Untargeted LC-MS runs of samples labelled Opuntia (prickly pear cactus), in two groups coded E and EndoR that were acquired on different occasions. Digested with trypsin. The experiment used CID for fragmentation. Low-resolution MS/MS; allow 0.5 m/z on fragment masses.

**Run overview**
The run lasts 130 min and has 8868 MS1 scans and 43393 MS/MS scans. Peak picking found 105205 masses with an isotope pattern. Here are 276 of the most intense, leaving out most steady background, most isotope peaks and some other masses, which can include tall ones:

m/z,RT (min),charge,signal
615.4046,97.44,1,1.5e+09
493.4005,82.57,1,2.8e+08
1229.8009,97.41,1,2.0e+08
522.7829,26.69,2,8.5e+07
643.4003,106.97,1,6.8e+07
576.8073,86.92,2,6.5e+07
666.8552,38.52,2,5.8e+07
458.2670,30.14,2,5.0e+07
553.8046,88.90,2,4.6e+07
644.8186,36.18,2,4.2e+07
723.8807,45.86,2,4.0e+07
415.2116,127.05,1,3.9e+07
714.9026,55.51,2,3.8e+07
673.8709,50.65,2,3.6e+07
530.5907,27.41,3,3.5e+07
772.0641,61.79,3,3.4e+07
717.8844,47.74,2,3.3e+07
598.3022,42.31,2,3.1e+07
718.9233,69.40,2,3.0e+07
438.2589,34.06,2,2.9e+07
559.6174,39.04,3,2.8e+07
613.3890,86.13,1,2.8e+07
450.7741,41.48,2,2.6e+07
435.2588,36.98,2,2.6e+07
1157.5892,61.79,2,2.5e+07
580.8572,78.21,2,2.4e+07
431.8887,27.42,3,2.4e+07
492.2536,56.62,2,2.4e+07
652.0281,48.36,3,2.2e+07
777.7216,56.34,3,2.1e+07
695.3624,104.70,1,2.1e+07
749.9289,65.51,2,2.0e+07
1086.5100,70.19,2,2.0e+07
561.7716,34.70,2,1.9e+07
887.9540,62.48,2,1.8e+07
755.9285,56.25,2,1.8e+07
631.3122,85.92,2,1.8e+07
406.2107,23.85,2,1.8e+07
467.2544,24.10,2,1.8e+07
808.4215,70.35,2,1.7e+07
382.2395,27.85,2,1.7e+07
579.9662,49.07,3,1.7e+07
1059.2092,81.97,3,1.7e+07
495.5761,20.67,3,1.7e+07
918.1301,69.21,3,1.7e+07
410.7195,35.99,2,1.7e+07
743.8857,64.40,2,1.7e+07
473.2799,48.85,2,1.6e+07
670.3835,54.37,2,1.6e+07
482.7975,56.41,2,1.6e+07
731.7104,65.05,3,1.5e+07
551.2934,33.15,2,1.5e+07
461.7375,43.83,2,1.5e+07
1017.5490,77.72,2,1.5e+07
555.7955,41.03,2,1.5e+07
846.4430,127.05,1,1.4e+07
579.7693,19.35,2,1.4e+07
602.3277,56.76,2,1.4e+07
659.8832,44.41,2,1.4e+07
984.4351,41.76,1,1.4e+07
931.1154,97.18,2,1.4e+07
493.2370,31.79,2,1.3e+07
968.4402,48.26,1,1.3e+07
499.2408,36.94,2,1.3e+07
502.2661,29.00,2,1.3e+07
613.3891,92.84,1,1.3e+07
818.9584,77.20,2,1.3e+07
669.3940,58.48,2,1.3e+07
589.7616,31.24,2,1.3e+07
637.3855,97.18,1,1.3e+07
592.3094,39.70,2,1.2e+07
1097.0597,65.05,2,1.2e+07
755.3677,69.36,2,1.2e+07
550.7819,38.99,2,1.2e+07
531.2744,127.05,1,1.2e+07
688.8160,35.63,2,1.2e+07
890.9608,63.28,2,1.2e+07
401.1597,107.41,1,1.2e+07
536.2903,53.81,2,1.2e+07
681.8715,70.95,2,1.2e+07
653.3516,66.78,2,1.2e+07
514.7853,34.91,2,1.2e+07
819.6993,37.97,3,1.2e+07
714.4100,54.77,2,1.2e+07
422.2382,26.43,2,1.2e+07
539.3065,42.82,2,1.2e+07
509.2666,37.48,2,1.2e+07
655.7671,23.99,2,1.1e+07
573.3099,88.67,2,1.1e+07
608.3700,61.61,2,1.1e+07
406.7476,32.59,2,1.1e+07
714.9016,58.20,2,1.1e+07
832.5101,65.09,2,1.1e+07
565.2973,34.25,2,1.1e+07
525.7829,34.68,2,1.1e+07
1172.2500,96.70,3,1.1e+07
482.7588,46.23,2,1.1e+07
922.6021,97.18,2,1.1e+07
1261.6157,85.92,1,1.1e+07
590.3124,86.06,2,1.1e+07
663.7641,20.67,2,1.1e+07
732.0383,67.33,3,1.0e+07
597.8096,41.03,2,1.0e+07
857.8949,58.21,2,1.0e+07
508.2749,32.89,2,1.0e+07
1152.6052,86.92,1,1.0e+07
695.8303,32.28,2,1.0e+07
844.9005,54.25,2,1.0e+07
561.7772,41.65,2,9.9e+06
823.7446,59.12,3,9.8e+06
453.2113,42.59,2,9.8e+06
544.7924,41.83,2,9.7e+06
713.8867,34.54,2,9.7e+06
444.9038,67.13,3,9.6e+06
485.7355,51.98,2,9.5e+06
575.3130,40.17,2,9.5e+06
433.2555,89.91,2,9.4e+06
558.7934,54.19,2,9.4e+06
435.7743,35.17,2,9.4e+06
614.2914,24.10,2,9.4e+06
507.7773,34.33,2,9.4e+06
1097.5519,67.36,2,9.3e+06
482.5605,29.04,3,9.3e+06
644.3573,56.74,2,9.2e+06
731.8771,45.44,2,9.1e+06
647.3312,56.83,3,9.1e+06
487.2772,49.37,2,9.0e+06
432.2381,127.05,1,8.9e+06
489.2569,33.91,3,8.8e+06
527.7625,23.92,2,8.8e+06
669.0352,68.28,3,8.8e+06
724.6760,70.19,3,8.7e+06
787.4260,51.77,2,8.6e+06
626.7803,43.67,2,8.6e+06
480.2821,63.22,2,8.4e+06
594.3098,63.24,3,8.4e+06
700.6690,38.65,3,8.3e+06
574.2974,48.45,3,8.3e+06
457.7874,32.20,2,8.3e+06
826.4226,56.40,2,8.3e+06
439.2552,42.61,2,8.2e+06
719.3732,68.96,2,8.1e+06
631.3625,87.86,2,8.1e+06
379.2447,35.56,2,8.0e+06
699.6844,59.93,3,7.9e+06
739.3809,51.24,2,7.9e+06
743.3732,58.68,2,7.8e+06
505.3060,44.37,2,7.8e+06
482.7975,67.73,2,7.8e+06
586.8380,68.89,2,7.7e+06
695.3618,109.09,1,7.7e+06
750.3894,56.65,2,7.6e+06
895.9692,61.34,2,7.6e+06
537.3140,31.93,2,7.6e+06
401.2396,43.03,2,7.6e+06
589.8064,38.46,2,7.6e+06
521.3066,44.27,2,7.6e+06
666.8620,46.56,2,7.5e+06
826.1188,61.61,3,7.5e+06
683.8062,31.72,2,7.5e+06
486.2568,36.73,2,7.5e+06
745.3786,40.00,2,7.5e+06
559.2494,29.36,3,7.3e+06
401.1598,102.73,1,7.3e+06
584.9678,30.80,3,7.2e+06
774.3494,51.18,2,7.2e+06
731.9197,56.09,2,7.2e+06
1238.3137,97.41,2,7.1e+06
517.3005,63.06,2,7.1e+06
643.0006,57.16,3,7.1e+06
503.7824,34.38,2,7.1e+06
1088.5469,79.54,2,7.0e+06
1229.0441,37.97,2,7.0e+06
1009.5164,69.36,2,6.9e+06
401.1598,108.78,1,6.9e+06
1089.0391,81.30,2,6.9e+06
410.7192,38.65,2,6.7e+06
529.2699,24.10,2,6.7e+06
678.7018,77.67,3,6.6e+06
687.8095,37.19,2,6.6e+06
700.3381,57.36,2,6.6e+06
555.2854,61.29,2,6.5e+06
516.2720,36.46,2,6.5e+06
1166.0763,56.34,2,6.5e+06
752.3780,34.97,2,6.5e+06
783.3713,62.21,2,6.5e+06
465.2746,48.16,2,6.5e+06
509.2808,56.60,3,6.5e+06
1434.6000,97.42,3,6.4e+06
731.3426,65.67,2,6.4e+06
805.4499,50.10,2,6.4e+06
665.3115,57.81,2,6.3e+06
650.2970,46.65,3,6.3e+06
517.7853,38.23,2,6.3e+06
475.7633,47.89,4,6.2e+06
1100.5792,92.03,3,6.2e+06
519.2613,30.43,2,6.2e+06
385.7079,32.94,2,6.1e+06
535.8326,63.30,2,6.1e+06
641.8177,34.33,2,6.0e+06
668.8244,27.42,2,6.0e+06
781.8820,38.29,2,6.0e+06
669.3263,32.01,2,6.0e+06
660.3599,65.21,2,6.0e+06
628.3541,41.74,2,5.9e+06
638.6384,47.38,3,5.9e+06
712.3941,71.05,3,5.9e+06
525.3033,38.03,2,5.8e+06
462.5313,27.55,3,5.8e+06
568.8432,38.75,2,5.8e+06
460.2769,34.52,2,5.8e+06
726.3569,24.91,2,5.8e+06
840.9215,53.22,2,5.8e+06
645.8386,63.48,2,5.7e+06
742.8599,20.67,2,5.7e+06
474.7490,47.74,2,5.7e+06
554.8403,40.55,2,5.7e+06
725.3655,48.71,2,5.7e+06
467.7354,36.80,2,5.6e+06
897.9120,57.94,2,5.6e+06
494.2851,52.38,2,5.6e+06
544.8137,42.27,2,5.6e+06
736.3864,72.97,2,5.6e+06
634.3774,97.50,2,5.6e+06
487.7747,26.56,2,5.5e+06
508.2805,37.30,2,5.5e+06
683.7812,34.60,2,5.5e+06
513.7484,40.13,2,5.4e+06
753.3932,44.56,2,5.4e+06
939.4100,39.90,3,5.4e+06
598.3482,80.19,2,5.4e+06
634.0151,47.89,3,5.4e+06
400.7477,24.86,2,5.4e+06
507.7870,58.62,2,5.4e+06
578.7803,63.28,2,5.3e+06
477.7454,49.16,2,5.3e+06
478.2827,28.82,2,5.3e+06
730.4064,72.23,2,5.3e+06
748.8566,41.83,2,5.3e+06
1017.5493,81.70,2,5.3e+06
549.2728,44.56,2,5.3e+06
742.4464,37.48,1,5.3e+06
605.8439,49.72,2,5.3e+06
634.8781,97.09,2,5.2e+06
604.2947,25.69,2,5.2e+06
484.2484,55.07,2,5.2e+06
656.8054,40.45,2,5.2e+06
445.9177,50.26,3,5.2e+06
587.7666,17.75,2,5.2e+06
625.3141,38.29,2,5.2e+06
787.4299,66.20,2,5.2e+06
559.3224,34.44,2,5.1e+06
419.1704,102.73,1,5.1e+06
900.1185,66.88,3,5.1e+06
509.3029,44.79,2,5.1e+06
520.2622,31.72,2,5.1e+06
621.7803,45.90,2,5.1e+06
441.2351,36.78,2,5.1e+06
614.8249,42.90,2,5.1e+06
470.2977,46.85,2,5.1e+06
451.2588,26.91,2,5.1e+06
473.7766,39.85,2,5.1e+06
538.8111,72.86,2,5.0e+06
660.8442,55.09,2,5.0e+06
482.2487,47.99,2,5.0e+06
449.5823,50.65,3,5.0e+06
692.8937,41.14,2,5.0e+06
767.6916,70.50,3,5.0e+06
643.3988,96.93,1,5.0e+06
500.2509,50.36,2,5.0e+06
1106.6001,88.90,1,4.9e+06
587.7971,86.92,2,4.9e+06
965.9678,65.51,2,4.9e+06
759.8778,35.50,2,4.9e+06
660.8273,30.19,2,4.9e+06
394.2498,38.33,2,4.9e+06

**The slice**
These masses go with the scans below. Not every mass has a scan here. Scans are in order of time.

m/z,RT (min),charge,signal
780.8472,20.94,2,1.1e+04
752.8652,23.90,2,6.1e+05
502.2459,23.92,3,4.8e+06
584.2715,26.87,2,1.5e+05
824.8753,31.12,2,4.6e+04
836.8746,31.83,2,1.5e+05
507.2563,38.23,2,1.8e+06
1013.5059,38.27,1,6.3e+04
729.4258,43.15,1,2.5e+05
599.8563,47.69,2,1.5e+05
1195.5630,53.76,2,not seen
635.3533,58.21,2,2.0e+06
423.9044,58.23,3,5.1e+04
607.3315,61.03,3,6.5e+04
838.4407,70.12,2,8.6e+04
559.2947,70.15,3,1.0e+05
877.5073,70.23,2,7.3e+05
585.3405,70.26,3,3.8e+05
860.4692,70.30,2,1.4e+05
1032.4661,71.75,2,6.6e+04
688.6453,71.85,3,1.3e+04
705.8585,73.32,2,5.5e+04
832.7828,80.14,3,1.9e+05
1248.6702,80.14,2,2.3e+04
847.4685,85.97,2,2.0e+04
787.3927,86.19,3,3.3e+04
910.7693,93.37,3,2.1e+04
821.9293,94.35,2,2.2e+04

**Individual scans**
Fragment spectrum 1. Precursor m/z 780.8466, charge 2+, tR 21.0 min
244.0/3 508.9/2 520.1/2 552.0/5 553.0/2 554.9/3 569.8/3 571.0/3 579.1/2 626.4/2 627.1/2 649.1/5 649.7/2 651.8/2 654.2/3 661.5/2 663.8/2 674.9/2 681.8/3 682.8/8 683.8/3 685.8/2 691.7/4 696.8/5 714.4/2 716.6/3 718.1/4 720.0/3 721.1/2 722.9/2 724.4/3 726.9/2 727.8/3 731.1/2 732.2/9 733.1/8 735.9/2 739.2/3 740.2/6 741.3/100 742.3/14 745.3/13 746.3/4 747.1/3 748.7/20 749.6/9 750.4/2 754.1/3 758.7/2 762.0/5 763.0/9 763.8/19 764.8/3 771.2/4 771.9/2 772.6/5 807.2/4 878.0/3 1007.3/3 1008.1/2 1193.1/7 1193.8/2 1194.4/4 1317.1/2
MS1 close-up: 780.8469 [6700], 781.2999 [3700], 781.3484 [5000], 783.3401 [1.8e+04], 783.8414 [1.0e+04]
Fragment matches:
244.0,y_2
520.1,y_4
649.1,y_5
720.0,y_6
807.2,y_7
1007.3,y_9
696.8,y_13(2+)
745.3,y_14(2+)
754.1,b_8
Top candidate: APAQGEEASAEM(+15.99)EPK
Match probability: 90%

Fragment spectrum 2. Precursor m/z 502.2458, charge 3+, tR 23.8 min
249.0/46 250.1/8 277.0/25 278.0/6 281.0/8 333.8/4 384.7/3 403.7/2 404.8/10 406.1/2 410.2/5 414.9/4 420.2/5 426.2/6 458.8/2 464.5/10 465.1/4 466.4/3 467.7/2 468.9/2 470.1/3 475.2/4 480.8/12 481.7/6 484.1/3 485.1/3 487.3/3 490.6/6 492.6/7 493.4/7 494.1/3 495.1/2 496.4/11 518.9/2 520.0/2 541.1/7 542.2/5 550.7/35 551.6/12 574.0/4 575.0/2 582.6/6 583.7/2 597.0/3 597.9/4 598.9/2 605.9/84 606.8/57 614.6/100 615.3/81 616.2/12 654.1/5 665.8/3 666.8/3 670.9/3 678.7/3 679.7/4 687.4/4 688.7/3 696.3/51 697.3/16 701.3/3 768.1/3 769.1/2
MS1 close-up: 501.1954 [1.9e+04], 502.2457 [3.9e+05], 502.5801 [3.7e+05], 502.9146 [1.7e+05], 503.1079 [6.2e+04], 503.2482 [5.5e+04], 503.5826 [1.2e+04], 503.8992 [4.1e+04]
Fragment matches:
541.1,y_5
550.7,y_10(2+)
614.6,y_11(2+)
696.3,y_12(2+)
464.5,y_12(3+)
277.0,b_2
249.0,a_2
496.4,precursor-H2O(3+)
Top candidate: LYQNM(+15.99)ANLDHAAK
Match probability: 99%

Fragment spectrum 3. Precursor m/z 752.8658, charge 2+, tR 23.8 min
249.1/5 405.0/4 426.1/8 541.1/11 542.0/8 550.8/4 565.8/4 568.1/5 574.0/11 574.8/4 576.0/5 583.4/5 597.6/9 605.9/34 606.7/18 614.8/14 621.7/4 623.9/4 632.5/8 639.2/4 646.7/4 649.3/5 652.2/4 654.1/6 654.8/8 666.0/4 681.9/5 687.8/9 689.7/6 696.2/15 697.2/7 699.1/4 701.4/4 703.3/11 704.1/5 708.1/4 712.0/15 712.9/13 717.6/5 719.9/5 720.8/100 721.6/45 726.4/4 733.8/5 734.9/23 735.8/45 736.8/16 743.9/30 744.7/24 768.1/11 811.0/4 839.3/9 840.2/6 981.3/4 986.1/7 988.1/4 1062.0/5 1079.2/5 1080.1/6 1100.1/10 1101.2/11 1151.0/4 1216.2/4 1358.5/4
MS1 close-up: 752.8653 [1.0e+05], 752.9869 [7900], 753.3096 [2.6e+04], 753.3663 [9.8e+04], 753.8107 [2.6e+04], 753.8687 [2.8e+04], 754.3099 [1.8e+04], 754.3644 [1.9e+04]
Same neutral mass as scan 2, in a different charge state and at about the same time. Recurring here: that scan's y_5, y_11(2+) and y_12(2+).
Fragment matches:
426.1,y_4
541.1,y_5
654.1,y_6
768.1,y_7
839.3,y_8
614.8,y_11(2+)
696.2,y_12(2+)
405.0,b_3
666.0,b_5
1079.2,b_9
1358.5,b_12
605.9,y_11-H2O(2+)
249.1,a_2
743.9,precursor-H2O(2+)
744.7,precursor-NH3(2+)
840.2,y_8 M+1
Top candidate: LYQNM(+15.99)ANLDHAAK
Match probability: 99%

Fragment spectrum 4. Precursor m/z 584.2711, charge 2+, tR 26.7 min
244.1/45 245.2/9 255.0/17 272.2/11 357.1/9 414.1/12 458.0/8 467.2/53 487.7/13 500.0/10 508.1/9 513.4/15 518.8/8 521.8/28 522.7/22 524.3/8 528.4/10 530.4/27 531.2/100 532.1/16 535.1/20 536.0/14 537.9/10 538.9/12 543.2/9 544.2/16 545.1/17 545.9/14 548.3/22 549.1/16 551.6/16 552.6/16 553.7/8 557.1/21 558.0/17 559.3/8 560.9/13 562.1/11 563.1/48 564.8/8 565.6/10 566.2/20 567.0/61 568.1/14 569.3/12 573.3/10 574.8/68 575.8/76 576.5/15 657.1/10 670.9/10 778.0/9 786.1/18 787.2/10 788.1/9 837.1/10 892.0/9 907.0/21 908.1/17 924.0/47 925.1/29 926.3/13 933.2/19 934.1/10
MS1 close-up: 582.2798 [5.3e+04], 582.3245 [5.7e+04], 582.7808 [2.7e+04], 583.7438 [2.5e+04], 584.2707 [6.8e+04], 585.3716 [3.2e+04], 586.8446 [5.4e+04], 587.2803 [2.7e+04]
Fragment matches:
244.1,y_2
357.1,y_3
414.1,y_4
543.2,y_5
657.1,y_6
786.1,y_7
933.2,y_8
467.2,y_8(2+)
924.0,b_8
787.2,y_7 M+1
925.1,b_8 M+1
934.1,y_8 M+1
Top candidate: AYM(+15.99)ENEGLPK
Match probability: 99%

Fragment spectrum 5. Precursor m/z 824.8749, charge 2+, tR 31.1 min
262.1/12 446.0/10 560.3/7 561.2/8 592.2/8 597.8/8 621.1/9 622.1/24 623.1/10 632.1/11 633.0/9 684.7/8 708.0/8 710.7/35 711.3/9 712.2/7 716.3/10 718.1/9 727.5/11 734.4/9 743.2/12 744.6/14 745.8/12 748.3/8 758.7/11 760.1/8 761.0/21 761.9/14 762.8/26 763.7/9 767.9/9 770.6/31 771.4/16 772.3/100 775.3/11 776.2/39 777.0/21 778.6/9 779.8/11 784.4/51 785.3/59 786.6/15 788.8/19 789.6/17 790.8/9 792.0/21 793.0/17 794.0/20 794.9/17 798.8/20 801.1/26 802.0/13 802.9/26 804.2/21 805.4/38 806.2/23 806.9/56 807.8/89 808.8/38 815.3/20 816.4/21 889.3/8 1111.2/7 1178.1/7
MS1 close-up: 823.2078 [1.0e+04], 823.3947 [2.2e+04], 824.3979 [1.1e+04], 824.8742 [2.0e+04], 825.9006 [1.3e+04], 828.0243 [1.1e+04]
Fragment matches:
262.1,y_2
446.0,y_4
561.2,y_5
889.3,y_8
760.1,b_7
Top candidate: SLDDTNNQEADAISR
Match probability: 90%

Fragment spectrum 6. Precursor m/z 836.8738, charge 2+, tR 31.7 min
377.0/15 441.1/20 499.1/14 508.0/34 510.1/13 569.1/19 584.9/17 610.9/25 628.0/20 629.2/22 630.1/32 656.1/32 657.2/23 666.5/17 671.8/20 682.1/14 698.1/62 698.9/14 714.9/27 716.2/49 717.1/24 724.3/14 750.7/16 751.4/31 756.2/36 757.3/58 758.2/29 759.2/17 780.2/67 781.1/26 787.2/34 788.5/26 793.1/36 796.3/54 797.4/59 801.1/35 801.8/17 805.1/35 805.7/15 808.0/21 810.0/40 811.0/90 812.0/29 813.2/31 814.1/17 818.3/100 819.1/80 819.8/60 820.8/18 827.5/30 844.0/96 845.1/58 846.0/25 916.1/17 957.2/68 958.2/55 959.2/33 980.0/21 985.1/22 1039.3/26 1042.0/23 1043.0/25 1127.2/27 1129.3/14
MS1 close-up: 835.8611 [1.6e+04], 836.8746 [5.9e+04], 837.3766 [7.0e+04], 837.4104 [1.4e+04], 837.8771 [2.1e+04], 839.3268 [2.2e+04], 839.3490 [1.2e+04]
Fragment matches:
441.1,y_3
569.1,y_4
656.1,y_5
757.3,y_6
844.0,y_7
957.2,y_8
1127.2,y_10
716.2,b_7
916.1,b_9
717.1,b_7 M+1
758.2,y_6 M+1
845.1,y_7 M+1
Top candidate: EASEEGLISTSQM(+15.99)M(+15.99)K
Match probability: 99%

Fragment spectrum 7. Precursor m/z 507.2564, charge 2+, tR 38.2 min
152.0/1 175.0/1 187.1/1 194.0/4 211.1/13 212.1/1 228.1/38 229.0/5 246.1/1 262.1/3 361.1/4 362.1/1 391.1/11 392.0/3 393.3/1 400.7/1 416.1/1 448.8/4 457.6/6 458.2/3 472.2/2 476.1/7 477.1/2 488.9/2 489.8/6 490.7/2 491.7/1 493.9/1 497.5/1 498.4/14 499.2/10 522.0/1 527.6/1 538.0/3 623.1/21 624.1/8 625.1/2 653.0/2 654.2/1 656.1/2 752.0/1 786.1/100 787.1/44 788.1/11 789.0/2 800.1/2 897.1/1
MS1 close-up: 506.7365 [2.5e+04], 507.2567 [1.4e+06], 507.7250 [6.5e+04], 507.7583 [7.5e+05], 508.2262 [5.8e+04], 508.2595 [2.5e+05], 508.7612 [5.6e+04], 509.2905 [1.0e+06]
Fragment matches:
262.1,y_2
361.1,y_3
476.1,y_4
623.1,y_5
786.1,y_6
457.6,y_7(2+)
228.1,b_2
391.1,b_3
538.0,b_4
653.0,b_5
211.1,b_2-NH3
362.1,y_3 M+1
392.0,b_3 M+1
477.1,y_4 M+1
624.1,y_5 M+1
787.1,y_6 M+1
Top candidate: VQYFDVSR
Match probability: 99%

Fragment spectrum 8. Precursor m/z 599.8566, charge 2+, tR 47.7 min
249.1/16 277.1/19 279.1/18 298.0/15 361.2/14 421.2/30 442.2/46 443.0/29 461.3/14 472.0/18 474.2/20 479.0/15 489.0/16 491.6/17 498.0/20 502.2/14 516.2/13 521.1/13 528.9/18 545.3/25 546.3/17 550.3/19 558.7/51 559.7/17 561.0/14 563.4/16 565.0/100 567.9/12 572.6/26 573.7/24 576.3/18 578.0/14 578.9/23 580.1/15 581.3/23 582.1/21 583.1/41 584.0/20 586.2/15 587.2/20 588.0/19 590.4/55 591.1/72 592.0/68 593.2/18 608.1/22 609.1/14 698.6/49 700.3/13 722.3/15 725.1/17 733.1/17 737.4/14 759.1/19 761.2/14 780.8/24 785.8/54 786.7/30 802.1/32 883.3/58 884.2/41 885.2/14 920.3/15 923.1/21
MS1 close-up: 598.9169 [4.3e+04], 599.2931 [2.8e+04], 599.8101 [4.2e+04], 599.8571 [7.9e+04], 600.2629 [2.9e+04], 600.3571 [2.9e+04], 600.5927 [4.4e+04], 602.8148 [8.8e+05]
Fragment matches:
361.2,y_3
474.2,y_4
545.3,y_5
883.3,y_8
442.2,y_8(2+)
298.0,b_3-H2O
591.1,precursor-H2O(2+)
884.2,y_8 M+1
Top candidate: VSEPQLAIITK
Match probability: 99%

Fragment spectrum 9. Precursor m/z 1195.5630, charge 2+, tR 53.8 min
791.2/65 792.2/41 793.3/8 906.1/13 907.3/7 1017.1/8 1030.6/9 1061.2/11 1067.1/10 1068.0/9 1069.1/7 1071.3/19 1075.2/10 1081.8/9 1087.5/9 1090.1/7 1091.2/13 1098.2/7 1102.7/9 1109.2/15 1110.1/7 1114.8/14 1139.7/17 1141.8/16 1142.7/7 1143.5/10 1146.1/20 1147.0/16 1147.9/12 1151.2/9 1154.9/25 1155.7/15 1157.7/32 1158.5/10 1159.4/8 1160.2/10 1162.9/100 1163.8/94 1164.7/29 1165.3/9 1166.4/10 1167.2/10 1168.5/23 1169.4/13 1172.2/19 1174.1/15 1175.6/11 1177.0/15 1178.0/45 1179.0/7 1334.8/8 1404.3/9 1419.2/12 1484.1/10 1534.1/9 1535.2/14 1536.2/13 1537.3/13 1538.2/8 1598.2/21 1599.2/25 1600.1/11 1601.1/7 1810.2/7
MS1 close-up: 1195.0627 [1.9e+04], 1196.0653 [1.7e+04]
Fragment matches:
791.2,y_7
906.1,y_8
1168.5,y_10
1067.1,b_8
792.2,y_7 M+1
907.3,y_8 M+1
1068.0,b_8 M+1
1169.4,y_10 M+1
Top candidate: YRVENLYEGPM(+15.99)DDPYATAIR via the M+1 peak
Match probability: 30%

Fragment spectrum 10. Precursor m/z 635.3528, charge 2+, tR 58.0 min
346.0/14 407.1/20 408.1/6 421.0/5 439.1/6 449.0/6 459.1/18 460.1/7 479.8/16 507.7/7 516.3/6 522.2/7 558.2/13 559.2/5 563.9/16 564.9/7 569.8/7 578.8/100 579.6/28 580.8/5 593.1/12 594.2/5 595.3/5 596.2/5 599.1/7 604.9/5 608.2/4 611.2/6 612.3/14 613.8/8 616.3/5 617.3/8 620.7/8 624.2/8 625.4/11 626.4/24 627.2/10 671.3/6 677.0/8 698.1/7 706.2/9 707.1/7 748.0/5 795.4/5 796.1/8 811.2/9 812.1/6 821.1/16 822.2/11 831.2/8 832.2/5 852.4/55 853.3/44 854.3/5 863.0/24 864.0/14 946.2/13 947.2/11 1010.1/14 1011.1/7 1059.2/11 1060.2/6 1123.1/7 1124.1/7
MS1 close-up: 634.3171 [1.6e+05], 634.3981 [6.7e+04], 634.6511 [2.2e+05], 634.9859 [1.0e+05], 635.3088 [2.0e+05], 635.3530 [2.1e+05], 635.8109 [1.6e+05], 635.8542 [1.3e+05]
Fragment matches:
346.0,y_3
459.1,y_4
558.2,y_5
671.3,y_6
831.2,y_7
946.2,y_8
1059.2,y_9
578.8,y_10(2+)
439.1,b_4
599.1,b_5
811.2,b_7
421.0,b_4-H2O
626.4,precursor-H2O(2+)
460.1,y_4 M+1
559.2,y_5 M+1
812.1,b_7 M+1
832.2,y_7 M+1
1060.2,y_9 M+1
Top candidate: IPLDC(+57.02)LVIGNR
Match probability: 99%

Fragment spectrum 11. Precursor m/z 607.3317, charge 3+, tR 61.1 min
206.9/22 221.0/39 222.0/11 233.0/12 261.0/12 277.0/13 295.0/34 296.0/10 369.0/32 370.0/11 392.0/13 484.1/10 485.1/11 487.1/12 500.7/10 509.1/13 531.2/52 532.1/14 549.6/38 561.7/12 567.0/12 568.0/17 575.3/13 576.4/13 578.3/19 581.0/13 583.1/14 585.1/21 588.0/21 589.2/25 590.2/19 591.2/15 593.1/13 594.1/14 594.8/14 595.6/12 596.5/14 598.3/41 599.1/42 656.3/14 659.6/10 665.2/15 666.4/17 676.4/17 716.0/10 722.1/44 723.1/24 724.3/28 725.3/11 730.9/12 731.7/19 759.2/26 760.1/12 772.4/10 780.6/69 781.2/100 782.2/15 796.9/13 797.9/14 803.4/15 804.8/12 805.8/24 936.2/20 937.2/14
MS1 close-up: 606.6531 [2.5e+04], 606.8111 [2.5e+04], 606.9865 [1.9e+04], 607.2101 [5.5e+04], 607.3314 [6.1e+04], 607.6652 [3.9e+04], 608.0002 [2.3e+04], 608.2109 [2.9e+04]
Fragment matches:
509.1,y_5
665.2,y_7
531.2,y_11(2+)
588.0,y_12(2+)
549.6,b_9(2+)
578.3,b_10(2+)
656.3,b_12(2+)
Top candidate: FKPC(+57.02)IIPLEGGVASGFK
Match probability: 40%
Could also be: FKPC(+57.02)ILPLEGGVASGFK (20%)
The I/L forms fit the peaks equally well.

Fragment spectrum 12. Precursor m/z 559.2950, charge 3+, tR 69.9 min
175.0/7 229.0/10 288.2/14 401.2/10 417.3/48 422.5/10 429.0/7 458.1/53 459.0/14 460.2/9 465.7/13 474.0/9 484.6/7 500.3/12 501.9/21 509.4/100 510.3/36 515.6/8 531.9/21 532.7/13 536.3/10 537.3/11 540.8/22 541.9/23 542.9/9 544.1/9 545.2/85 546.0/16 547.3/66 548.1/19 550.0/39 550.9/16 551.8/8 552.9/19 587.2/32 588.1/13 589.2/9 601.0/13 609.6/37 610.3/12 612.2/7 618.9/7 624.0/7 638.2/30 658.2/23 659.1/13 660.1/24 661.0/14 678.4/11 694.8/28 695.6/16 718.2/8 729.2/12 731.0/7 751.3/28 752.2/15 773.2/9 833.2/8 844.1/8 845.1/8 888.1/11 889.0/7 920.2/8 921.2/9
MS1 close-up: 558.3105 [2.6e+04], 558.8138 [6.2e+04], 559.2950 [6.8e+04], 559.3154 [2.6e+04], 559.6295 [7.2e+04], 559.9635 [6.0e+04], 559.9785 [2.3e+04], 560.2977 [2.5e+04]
Fragment matches:
175.0,y_1
288.2,y_2
401.2,y_3
458.1,y_4
587.2,y_5
658.2,y_6
729.2,y_7
515.6,y_10(2+)
474.0,b_9(2+)
509.4,b_10(2+)
545.2,b_11(2+)
609.6,b_12(2+)
638.2,b_13(2+)
694.8,b_14(2+)
751.3,b_15(2+)
536.3,b_11-H2O(2+)
459.0,y_4 M+1
588.1,y_5 M+1
659.1,y_6 M+1
Top candidate: QAVLM(+15.99)SATEAAEGLLR
Match probability: 99%

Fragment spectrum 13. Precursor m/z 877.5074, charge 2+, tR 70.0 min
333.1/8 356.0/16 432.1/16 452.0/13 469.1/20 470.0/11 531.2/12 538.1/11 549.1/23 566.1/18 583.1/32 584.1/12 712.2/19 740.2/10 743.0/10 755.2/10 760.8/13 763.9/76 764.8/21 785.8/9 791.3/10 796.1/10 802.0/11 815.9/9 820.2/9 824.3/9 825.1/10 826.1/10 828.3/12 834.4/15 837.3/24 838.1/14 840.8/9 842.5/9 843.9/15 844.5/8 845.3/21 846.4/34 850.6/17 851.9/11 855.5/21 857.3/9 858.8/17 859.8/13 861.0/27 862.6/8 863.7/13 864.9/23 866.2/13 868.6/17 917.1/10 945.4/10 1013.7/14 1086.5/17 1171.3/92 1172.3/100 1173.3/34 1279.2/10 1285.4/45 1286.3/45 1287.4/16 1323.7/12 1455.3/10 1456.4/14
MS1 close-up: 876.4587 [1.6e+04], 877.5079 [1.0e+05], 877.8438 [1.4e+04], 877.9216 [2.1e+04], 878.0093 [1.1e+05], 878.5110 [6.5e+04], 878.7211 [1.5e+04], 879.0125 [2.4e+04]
Fragment matches:
333.1,y_3
432.1,y_4
531.2,y_5
945.4,y_9
1285.4,y_12
763.9,y_15(2+)
356.0,b_4
469.1,b_5
583.1,b_6
452.0,b_5-NH3
566.1,b_6-NH3
791.3,b_8-H2O
584.1,b_6 M+1
1286.3,y_12 M+1
Top candidate: NIAGLNPETTLVVVVSK
Match probability: 99%

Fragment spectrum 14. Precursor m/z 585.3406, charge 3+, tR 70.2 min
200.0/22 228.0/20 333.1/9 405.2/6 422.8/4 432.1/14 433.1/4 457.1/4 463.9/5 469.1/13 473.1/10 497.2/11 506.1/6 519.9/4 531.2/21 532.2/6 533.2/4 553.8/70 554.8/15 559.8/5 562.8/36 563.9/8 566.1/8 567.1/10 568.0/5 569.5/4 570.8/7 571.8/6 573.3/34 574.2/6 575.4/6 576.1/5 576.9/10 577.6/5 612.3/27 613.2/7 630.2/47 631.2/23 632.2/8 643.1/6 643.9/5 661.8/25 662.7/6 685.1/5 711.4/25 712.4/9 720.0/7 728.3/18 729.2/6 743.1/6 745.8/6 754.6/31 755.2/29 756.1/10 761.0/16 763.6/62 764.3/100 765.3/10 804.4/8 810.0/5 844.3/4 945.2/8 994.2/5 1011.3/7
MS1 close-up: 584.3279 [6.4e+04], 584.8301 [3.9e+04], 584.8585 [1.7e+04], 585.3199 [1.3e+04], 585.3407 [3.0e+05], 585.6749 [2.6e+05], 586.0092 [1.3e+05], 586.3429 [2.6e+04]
Same neutral mass as scan 13, in a different charge state and at about the same time. Recurring here: scan 13's b_5, y_3, y_4, y_5 and y_15(2+).
Fragment matches:
333.1,y_3
432.1,y_4
531.2,y_5
630.2,y_6
422.8,y_8(2+)
473.1,y_9(2+)
728.3,y_14(2+)
764.3,y_15(2+)
228.0,b_2
469.1,b_5
405.2,b_8(2+)
1011.3,b_10
506.1,b_10(2+)
562.8,b_11(2+)
661.8,b_13(2+)
711.4,b_14(2+)
761.0,b_15(2+)
804.4,b_16(2+)
497.2,b_10-H2O(2+)
553.8,b_11-H2O(2+)
200.0,a_2
612.3,b_12(2+) or y_6-H2O
755.2,y_15-NH3(2+) or y_15-H2O(2+)
433.1,y_4 M+1
532.2,y_5 M+1
631.2,y_6 M+1
Top candidate: NIAGLNPETTLVVVVSK
Match probability: 99%

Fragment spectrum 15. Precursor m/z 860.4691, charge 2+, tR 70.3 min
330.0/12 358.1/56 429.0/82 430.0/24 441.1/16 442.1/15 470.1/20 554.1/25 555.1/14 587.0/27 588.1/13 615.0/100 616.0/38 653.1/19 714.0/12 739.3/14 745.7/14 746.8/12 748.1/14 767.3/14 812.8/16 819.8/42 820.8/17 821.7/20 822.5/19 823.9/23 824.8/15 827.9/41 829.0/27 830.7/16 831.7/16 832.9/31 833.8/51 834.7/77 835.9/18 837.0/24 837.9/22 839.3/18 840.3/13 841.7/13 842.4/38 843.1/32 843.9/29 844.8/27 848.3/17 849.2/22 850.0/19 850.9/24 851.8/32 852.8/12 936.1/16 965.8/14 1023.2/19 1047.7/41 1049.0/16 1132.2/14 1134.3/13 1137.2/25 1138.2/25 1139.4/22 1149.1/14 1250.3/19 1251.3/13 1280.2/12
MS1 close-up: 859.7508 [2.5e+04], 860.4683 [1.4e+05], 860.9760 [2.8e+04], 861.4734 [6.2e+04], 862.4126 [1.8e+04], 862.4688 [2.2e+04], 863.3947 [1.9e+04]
Fragment matches:
441.1,y_3
554.1,y_4
653.1,y_5
849.2,y_7
1023.2,y_9
1137.2,y_10
739.3,y_13(2+)
470.1,b_4
Top candidate: LENIINSSPVVLFM(+15.99)K
Match probability: 90%

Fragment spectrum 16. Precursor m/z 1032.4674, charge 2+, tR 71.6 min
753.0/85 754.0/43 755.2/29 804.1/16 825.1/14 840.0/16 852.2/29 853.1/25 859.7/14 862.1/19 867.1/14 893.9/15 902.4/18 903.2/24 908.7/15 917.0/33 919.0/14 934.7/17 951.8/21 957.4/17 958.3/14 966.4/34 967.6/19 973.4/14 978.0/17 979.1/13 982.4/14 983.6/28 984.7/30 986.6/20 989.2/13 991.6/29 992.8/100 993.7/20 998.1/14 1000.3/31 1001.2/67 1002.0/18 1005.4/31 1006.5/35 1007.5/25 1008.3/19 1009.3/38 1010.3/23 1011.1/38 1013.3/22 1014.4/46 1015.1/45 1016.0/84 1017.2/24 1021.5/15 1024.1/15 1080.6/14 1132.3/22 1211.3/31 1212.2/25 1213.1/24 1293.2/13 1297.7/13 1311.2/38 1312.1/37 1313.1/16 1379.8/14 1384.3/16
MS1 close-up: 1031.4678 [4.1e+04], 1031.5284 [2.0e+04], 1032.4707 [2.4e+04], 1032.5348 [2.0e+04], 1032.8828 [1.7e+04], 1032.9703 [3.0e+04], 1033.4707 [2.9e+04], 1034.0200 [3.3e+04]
Fragment matches:
753.0,y_6
852.2,y_7
1211.3,y_10
825.1,a_7
754.0,y_6 M+1
Top candidate: IM(+15.99)WGSDFPYVVPEC(+57.02)GYK
Match probability: 90%

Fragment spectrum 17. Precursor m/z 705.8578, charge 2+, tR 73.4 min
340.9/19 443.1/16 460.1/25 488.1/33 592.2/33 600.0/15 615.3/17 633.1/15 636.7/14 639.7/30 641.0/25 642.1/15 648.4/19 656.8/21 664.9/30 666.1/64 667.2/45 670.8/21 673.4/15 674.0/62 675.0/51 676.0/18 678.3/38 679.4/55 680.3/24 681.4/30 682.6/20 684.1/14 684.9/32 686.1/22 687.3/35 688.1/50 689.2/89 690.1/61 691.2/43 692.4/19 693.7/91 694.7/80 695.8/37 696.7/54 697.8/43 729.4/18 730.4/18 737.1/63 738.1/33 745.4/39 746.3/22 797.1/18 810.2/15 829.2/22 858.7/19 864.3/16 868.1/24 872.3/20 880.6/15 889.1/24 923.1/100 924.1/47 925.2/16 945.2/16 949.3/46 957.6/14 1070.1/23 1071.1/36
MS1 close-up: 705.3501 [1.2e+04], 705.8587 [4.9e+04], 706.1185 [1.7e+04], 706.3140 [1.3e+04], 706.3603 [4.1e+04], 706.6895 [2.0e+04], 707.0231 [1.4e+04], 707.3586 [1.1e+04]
Fragment matches:
666.1,y_6
737.1,y_7
923.1,y_8
1070.1,y_9
592.2,y_10(2+)
340.9,b_4
488.1,b_5
674.0,b_6
745.4,b_7
460.1,a_5
696.7,precursor-H2O(2+)
738.1,y_7 M+1
746.3,b_7 M+1
924.1,y_8 M+1
Top candidate: GGILFWADM(+15.99)LGSK
Match probability: 99%

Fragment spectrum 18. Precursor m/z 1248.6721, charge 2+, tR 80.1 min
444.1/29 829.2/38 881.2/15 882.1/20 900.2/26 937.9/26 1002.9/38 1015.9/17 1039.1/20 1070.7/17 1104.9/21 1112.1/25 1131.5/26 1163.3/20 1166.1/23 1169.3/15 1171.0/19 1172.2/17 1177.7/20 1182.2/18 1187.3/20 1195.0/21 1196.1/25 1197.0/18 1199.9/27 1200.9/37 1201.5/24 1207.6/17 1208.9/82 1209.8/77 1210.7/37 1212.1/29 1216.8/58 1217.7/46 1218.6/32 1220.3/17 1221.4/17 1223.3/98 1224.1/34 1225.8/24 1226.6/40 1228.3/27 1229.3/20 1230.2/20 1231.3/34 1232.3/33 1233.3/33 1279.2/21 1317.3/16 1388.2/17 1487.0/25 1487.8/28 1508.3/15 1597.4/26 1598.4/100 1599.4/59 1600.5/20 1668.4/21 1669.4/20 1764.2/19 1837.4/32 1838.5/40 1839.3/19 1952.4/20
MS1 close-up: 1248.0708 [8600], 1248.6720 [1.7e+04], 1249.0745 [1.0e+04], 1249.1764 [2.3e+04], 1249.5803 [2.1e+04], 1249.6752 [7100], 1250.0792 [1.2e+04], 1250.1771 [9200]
Fragment matches:
829.2,y_8
Top candidate: VATSSVDPAAPLSEQTISQALALAR
Match probability: 70%

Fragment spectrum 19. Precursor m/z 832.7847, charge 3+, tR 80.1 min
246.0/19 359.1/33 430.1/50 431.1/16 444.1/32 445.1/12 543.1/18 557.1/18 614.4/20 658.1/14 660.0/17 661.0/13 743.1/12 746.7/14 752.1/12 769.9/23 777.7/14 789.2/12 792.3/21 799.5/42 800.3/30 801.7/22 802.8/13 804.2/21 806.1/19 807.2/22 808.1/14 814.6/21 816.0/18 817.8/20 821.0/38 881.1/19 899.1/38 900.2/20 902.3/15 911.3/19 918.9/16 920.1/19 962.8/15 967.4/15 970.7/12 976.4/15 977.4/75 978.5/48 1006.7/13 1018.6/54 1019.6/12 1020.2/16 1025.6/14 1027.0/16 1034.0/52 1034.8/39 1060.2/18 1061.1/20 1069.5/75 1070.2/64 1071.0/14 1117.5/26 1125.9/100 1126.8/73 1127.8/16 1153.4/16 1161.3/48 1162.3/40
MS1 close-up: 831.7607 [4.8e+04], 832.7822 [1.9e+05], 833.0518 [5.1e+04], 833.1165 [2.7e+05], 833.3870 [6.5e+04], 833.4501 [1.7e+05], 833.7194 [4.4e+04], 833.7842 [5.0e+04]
Fragment matches:
246.0,y_2
430.1,y_4
543.1,y_5
614.4,y_6
799.5,y_15(2+)
918.9,y_18(2+)
976.4,y_19(2+)
660.0,b_7
899.1,b_10
777.7,b_16(2+)
977.4,b_20(2+)
1034.0,b_21(2+)
1125.9,b_23(2+)
1161.3,b_24(2+)
359.1,y_3 or b_4
1069.5,y_21(2+) or b_22(2+)
431.1,y_4 M+1
900.2,b_10 M+1
Top candidate: VATSSVDPAAPLSEQTISQALALAR
Match probability: 90%

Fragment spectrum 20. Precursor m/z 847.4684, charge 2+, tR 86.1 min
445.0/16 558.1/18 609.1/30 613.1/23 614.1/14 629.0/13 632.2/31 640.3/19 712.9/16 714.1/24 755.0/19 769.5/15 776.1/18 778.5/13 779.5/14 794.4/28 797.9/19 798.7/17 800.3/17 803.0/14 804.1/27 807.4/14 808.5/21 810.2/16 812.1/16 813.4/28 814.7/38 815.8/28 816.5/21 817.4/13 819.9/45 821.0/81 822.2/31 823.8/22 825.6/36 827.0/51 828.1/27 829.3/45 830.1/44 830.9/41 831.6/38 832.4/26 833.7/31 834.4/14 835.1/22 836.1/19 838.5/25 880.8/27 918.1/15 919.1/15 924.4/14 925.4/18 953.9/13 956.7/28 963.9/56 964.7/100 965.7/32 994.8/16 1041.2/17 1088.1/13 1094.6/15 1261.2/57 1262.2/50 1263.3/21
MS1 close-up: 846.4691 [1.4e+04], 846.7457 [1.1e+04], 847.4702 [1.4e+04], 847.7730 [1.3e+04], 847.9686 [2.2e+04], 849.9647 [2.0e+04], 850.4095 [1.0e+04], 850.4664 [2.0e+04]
Fragment matches:
812.1,y_15(2+)
838.5,precursor-H2O(2+)
Top candidate: AGADIILTYFALQAAR
Match probability: 70%

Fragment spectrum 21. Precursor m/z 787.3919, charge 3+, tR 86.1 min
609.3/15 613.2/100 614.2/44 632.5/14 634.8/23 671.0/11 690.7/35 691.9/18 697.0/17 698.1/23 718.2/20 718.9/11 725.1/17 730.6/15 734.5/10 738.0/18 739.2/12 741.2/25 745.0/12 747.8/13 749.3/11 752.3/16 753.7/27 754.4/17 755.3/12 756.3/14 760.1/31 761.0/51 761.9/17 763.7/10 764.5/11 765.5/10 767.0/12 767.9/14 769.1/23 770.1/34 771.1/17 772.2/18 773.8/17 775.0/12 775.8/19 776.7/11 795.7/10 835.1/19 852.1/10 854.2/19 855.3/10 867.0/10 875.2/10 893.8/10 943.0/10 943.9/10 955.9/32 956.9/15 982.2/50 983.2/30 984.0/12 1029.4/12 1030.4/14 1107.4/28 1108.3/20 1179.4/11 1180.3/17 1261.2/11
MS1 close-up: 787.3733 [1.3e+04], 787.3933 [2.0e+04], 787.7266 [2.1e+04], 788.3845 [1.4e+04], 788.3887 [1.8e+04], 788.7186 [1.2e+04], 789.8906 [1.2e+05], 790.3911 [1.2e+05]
Fragment matches:
613.2,y_5
741.2,y_6
854.2,y_7
982.2,y_9
634.8,y_12(2+)
718.2,b_14(2+)
753.7,b_15(2+)
955.9,b_18(2+)
1107.4,b_21(2+)
1029.4,b_19(2+) or y_19-H2O(2+)
614.2,y_5 M+1
855.3,y_7 M+1
983.2,y_9 M+1
Top candidate: GINFLM(+15.99)GDLDASQGALQYFGVK
Match probability: 90%

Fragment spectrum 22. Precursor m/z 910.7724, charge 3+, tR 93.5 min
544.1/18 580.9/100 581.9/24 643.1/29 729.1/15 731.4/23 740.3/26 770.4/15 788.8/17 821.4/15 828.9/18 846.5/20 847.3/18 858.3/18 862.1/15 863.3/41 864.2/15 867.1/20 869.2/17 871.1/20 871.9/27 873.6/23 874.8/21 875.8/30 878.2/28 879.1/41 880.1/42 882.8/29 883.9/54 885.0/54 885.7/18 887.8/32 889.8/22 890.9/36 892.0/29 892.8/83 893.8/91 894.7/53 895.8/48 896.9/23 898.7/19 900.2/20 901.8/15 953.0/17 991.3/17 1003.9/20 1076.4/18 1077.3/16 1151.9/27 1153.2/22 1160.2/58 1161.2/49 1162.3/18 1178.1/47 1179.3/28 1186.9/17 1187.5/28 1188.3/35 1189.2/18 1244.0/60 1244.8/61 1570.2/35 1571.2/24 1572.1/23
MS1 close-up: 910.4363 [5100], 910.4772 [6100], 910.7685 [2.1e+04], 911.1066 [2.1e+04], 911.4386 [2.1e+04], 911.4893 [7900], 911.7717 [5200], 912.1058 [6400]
Fragment matches:
580.9,y_10(2+)
846.5,y_14(2+)
1003.9,y_16(2+)
1151.9,b_18(2+)
1187.5,b_19(2+)
1244.0,b_20(2+)
Top candidate: EYN(+0.98)GIFWQEEC(+57.02)IPFFQNVALPK
Match probability: 30%
Could also be: EYNGIFWQEEC(+57.02)IPFFQN(+0.98)VALPK (5%)

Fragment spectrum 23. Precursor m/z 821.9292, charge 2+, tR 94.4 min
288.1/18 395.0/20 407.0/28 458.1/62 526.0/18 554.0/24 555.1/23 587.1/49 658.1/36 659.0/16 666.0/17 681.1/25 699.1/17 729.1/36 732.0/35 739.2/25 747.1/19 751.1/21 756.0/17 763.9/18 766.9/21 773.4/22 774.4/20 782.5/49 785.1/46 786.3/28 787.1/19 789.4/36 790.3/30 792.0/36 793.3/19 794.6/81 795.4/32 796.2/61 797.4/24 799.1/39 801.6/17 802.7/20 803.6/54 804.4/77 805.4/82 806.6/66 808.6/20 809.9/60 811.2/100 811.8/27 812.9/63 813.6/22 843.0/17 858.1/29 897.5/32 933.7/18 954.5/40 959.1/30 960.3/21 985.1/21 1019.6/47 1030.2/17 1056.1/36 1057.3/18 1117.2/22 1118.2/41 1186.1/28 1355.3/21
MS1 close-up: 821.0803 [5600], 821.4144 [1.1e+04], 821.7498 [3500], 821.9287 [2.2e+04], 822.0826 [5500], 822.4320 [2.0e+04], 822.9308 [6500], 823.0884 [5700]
Relative to scan 12, the neutral mass is about 33.02 Da lighter. Shared peaks include that scan's y_2, y_4, y_5, y_6 and y_7.
Fragment matches:
288.1,y_2
458.1,y_4
587.1,y_5
658.1,y_6
729.1,y_7
858.1,y_8
959.1,y_9
681.1,y_13(2+)
395.0,b_4
526.0,b_5
785.1,b_8
985.1,b_10
1355.3,b_14
812.9,precursor-H2O(2+)
659.0,y_6 M+1
786.3,b_8 M+1
960.3,y_9 M+1
Top candidate: (-17.03)-QAVLMSATEAAEGLLR
Match probability: 99%

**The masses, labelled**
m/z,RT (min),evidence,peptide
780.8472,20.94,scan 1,APAQGEEASAEM(+15.99)EPK
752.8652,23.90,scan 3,LYQNM(+15.99)ANLDHAAK
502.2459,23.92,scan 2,LYQNM(+15.99)ANLDHAAK
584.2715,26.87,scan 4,AYM(+15.99)ENEGLPK
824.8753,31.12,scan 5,SLDDTNNQEADAISR
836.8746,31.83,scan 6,EASEEGLISTSQM(+15.99)M(+15.99)K
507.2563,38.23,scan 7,VQYFDVSR
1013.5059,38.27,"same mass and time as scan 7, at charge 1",VQYFDVSR
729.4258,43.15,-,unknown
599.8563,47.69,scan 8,VSEPQLAIITK
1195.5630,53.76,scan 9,YRVENLYEGPM(+15.99)DDPYATAIR via the M+1 peak (only a guess)
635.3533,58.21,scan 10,IPLDC(+57.02)LVIGNR
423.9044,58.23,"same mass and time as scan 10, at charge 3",IPLDC(+57.02)LVIGNR
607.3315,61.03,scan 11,FKPC(+57.02)IIPLEGGVASGFK (only a guess)
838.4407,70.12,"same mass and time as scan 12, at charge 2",QAVLM(+15.99)SATEAAEGLLR
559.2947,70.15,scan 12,QAVLM(+15.99)SATEAAEGLLR
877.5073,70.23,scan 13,NIAGLNPETTLVVVVSK
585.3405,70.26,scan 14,NIAGLNPETTLVVVVSK
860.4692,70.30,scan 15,LENIINSSPVVLFM(+15.99)K
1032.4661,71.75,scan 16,IM(+15.99)WGSDFPYVVPEC(+57.02)GYK
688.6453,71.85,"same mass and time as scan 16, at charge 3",IM(+15.99)WGSDFPYVVPEC(+57.02)GYK
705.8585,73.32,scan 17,GGILFWADM(+15.99)LGSK
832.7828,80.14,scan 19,VATSSVDPAAPLSEQTISQALALAR
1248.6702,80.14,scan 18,VATSSVDPAAPLSEQTISQALALAR (uncertain)
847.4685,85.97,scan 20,AGADIILTYFALQAAR (uncertain)
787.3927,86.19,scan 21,GINFLM(+15.99)GDLDASQGALQYFGVK
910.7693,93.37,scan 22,EYN(+0.98)GIFWQEEC(+57.02)IPFFQNVALPK (only a guess)
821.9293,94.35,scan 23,(-17.03)-QAVLMSATEAAEGLLR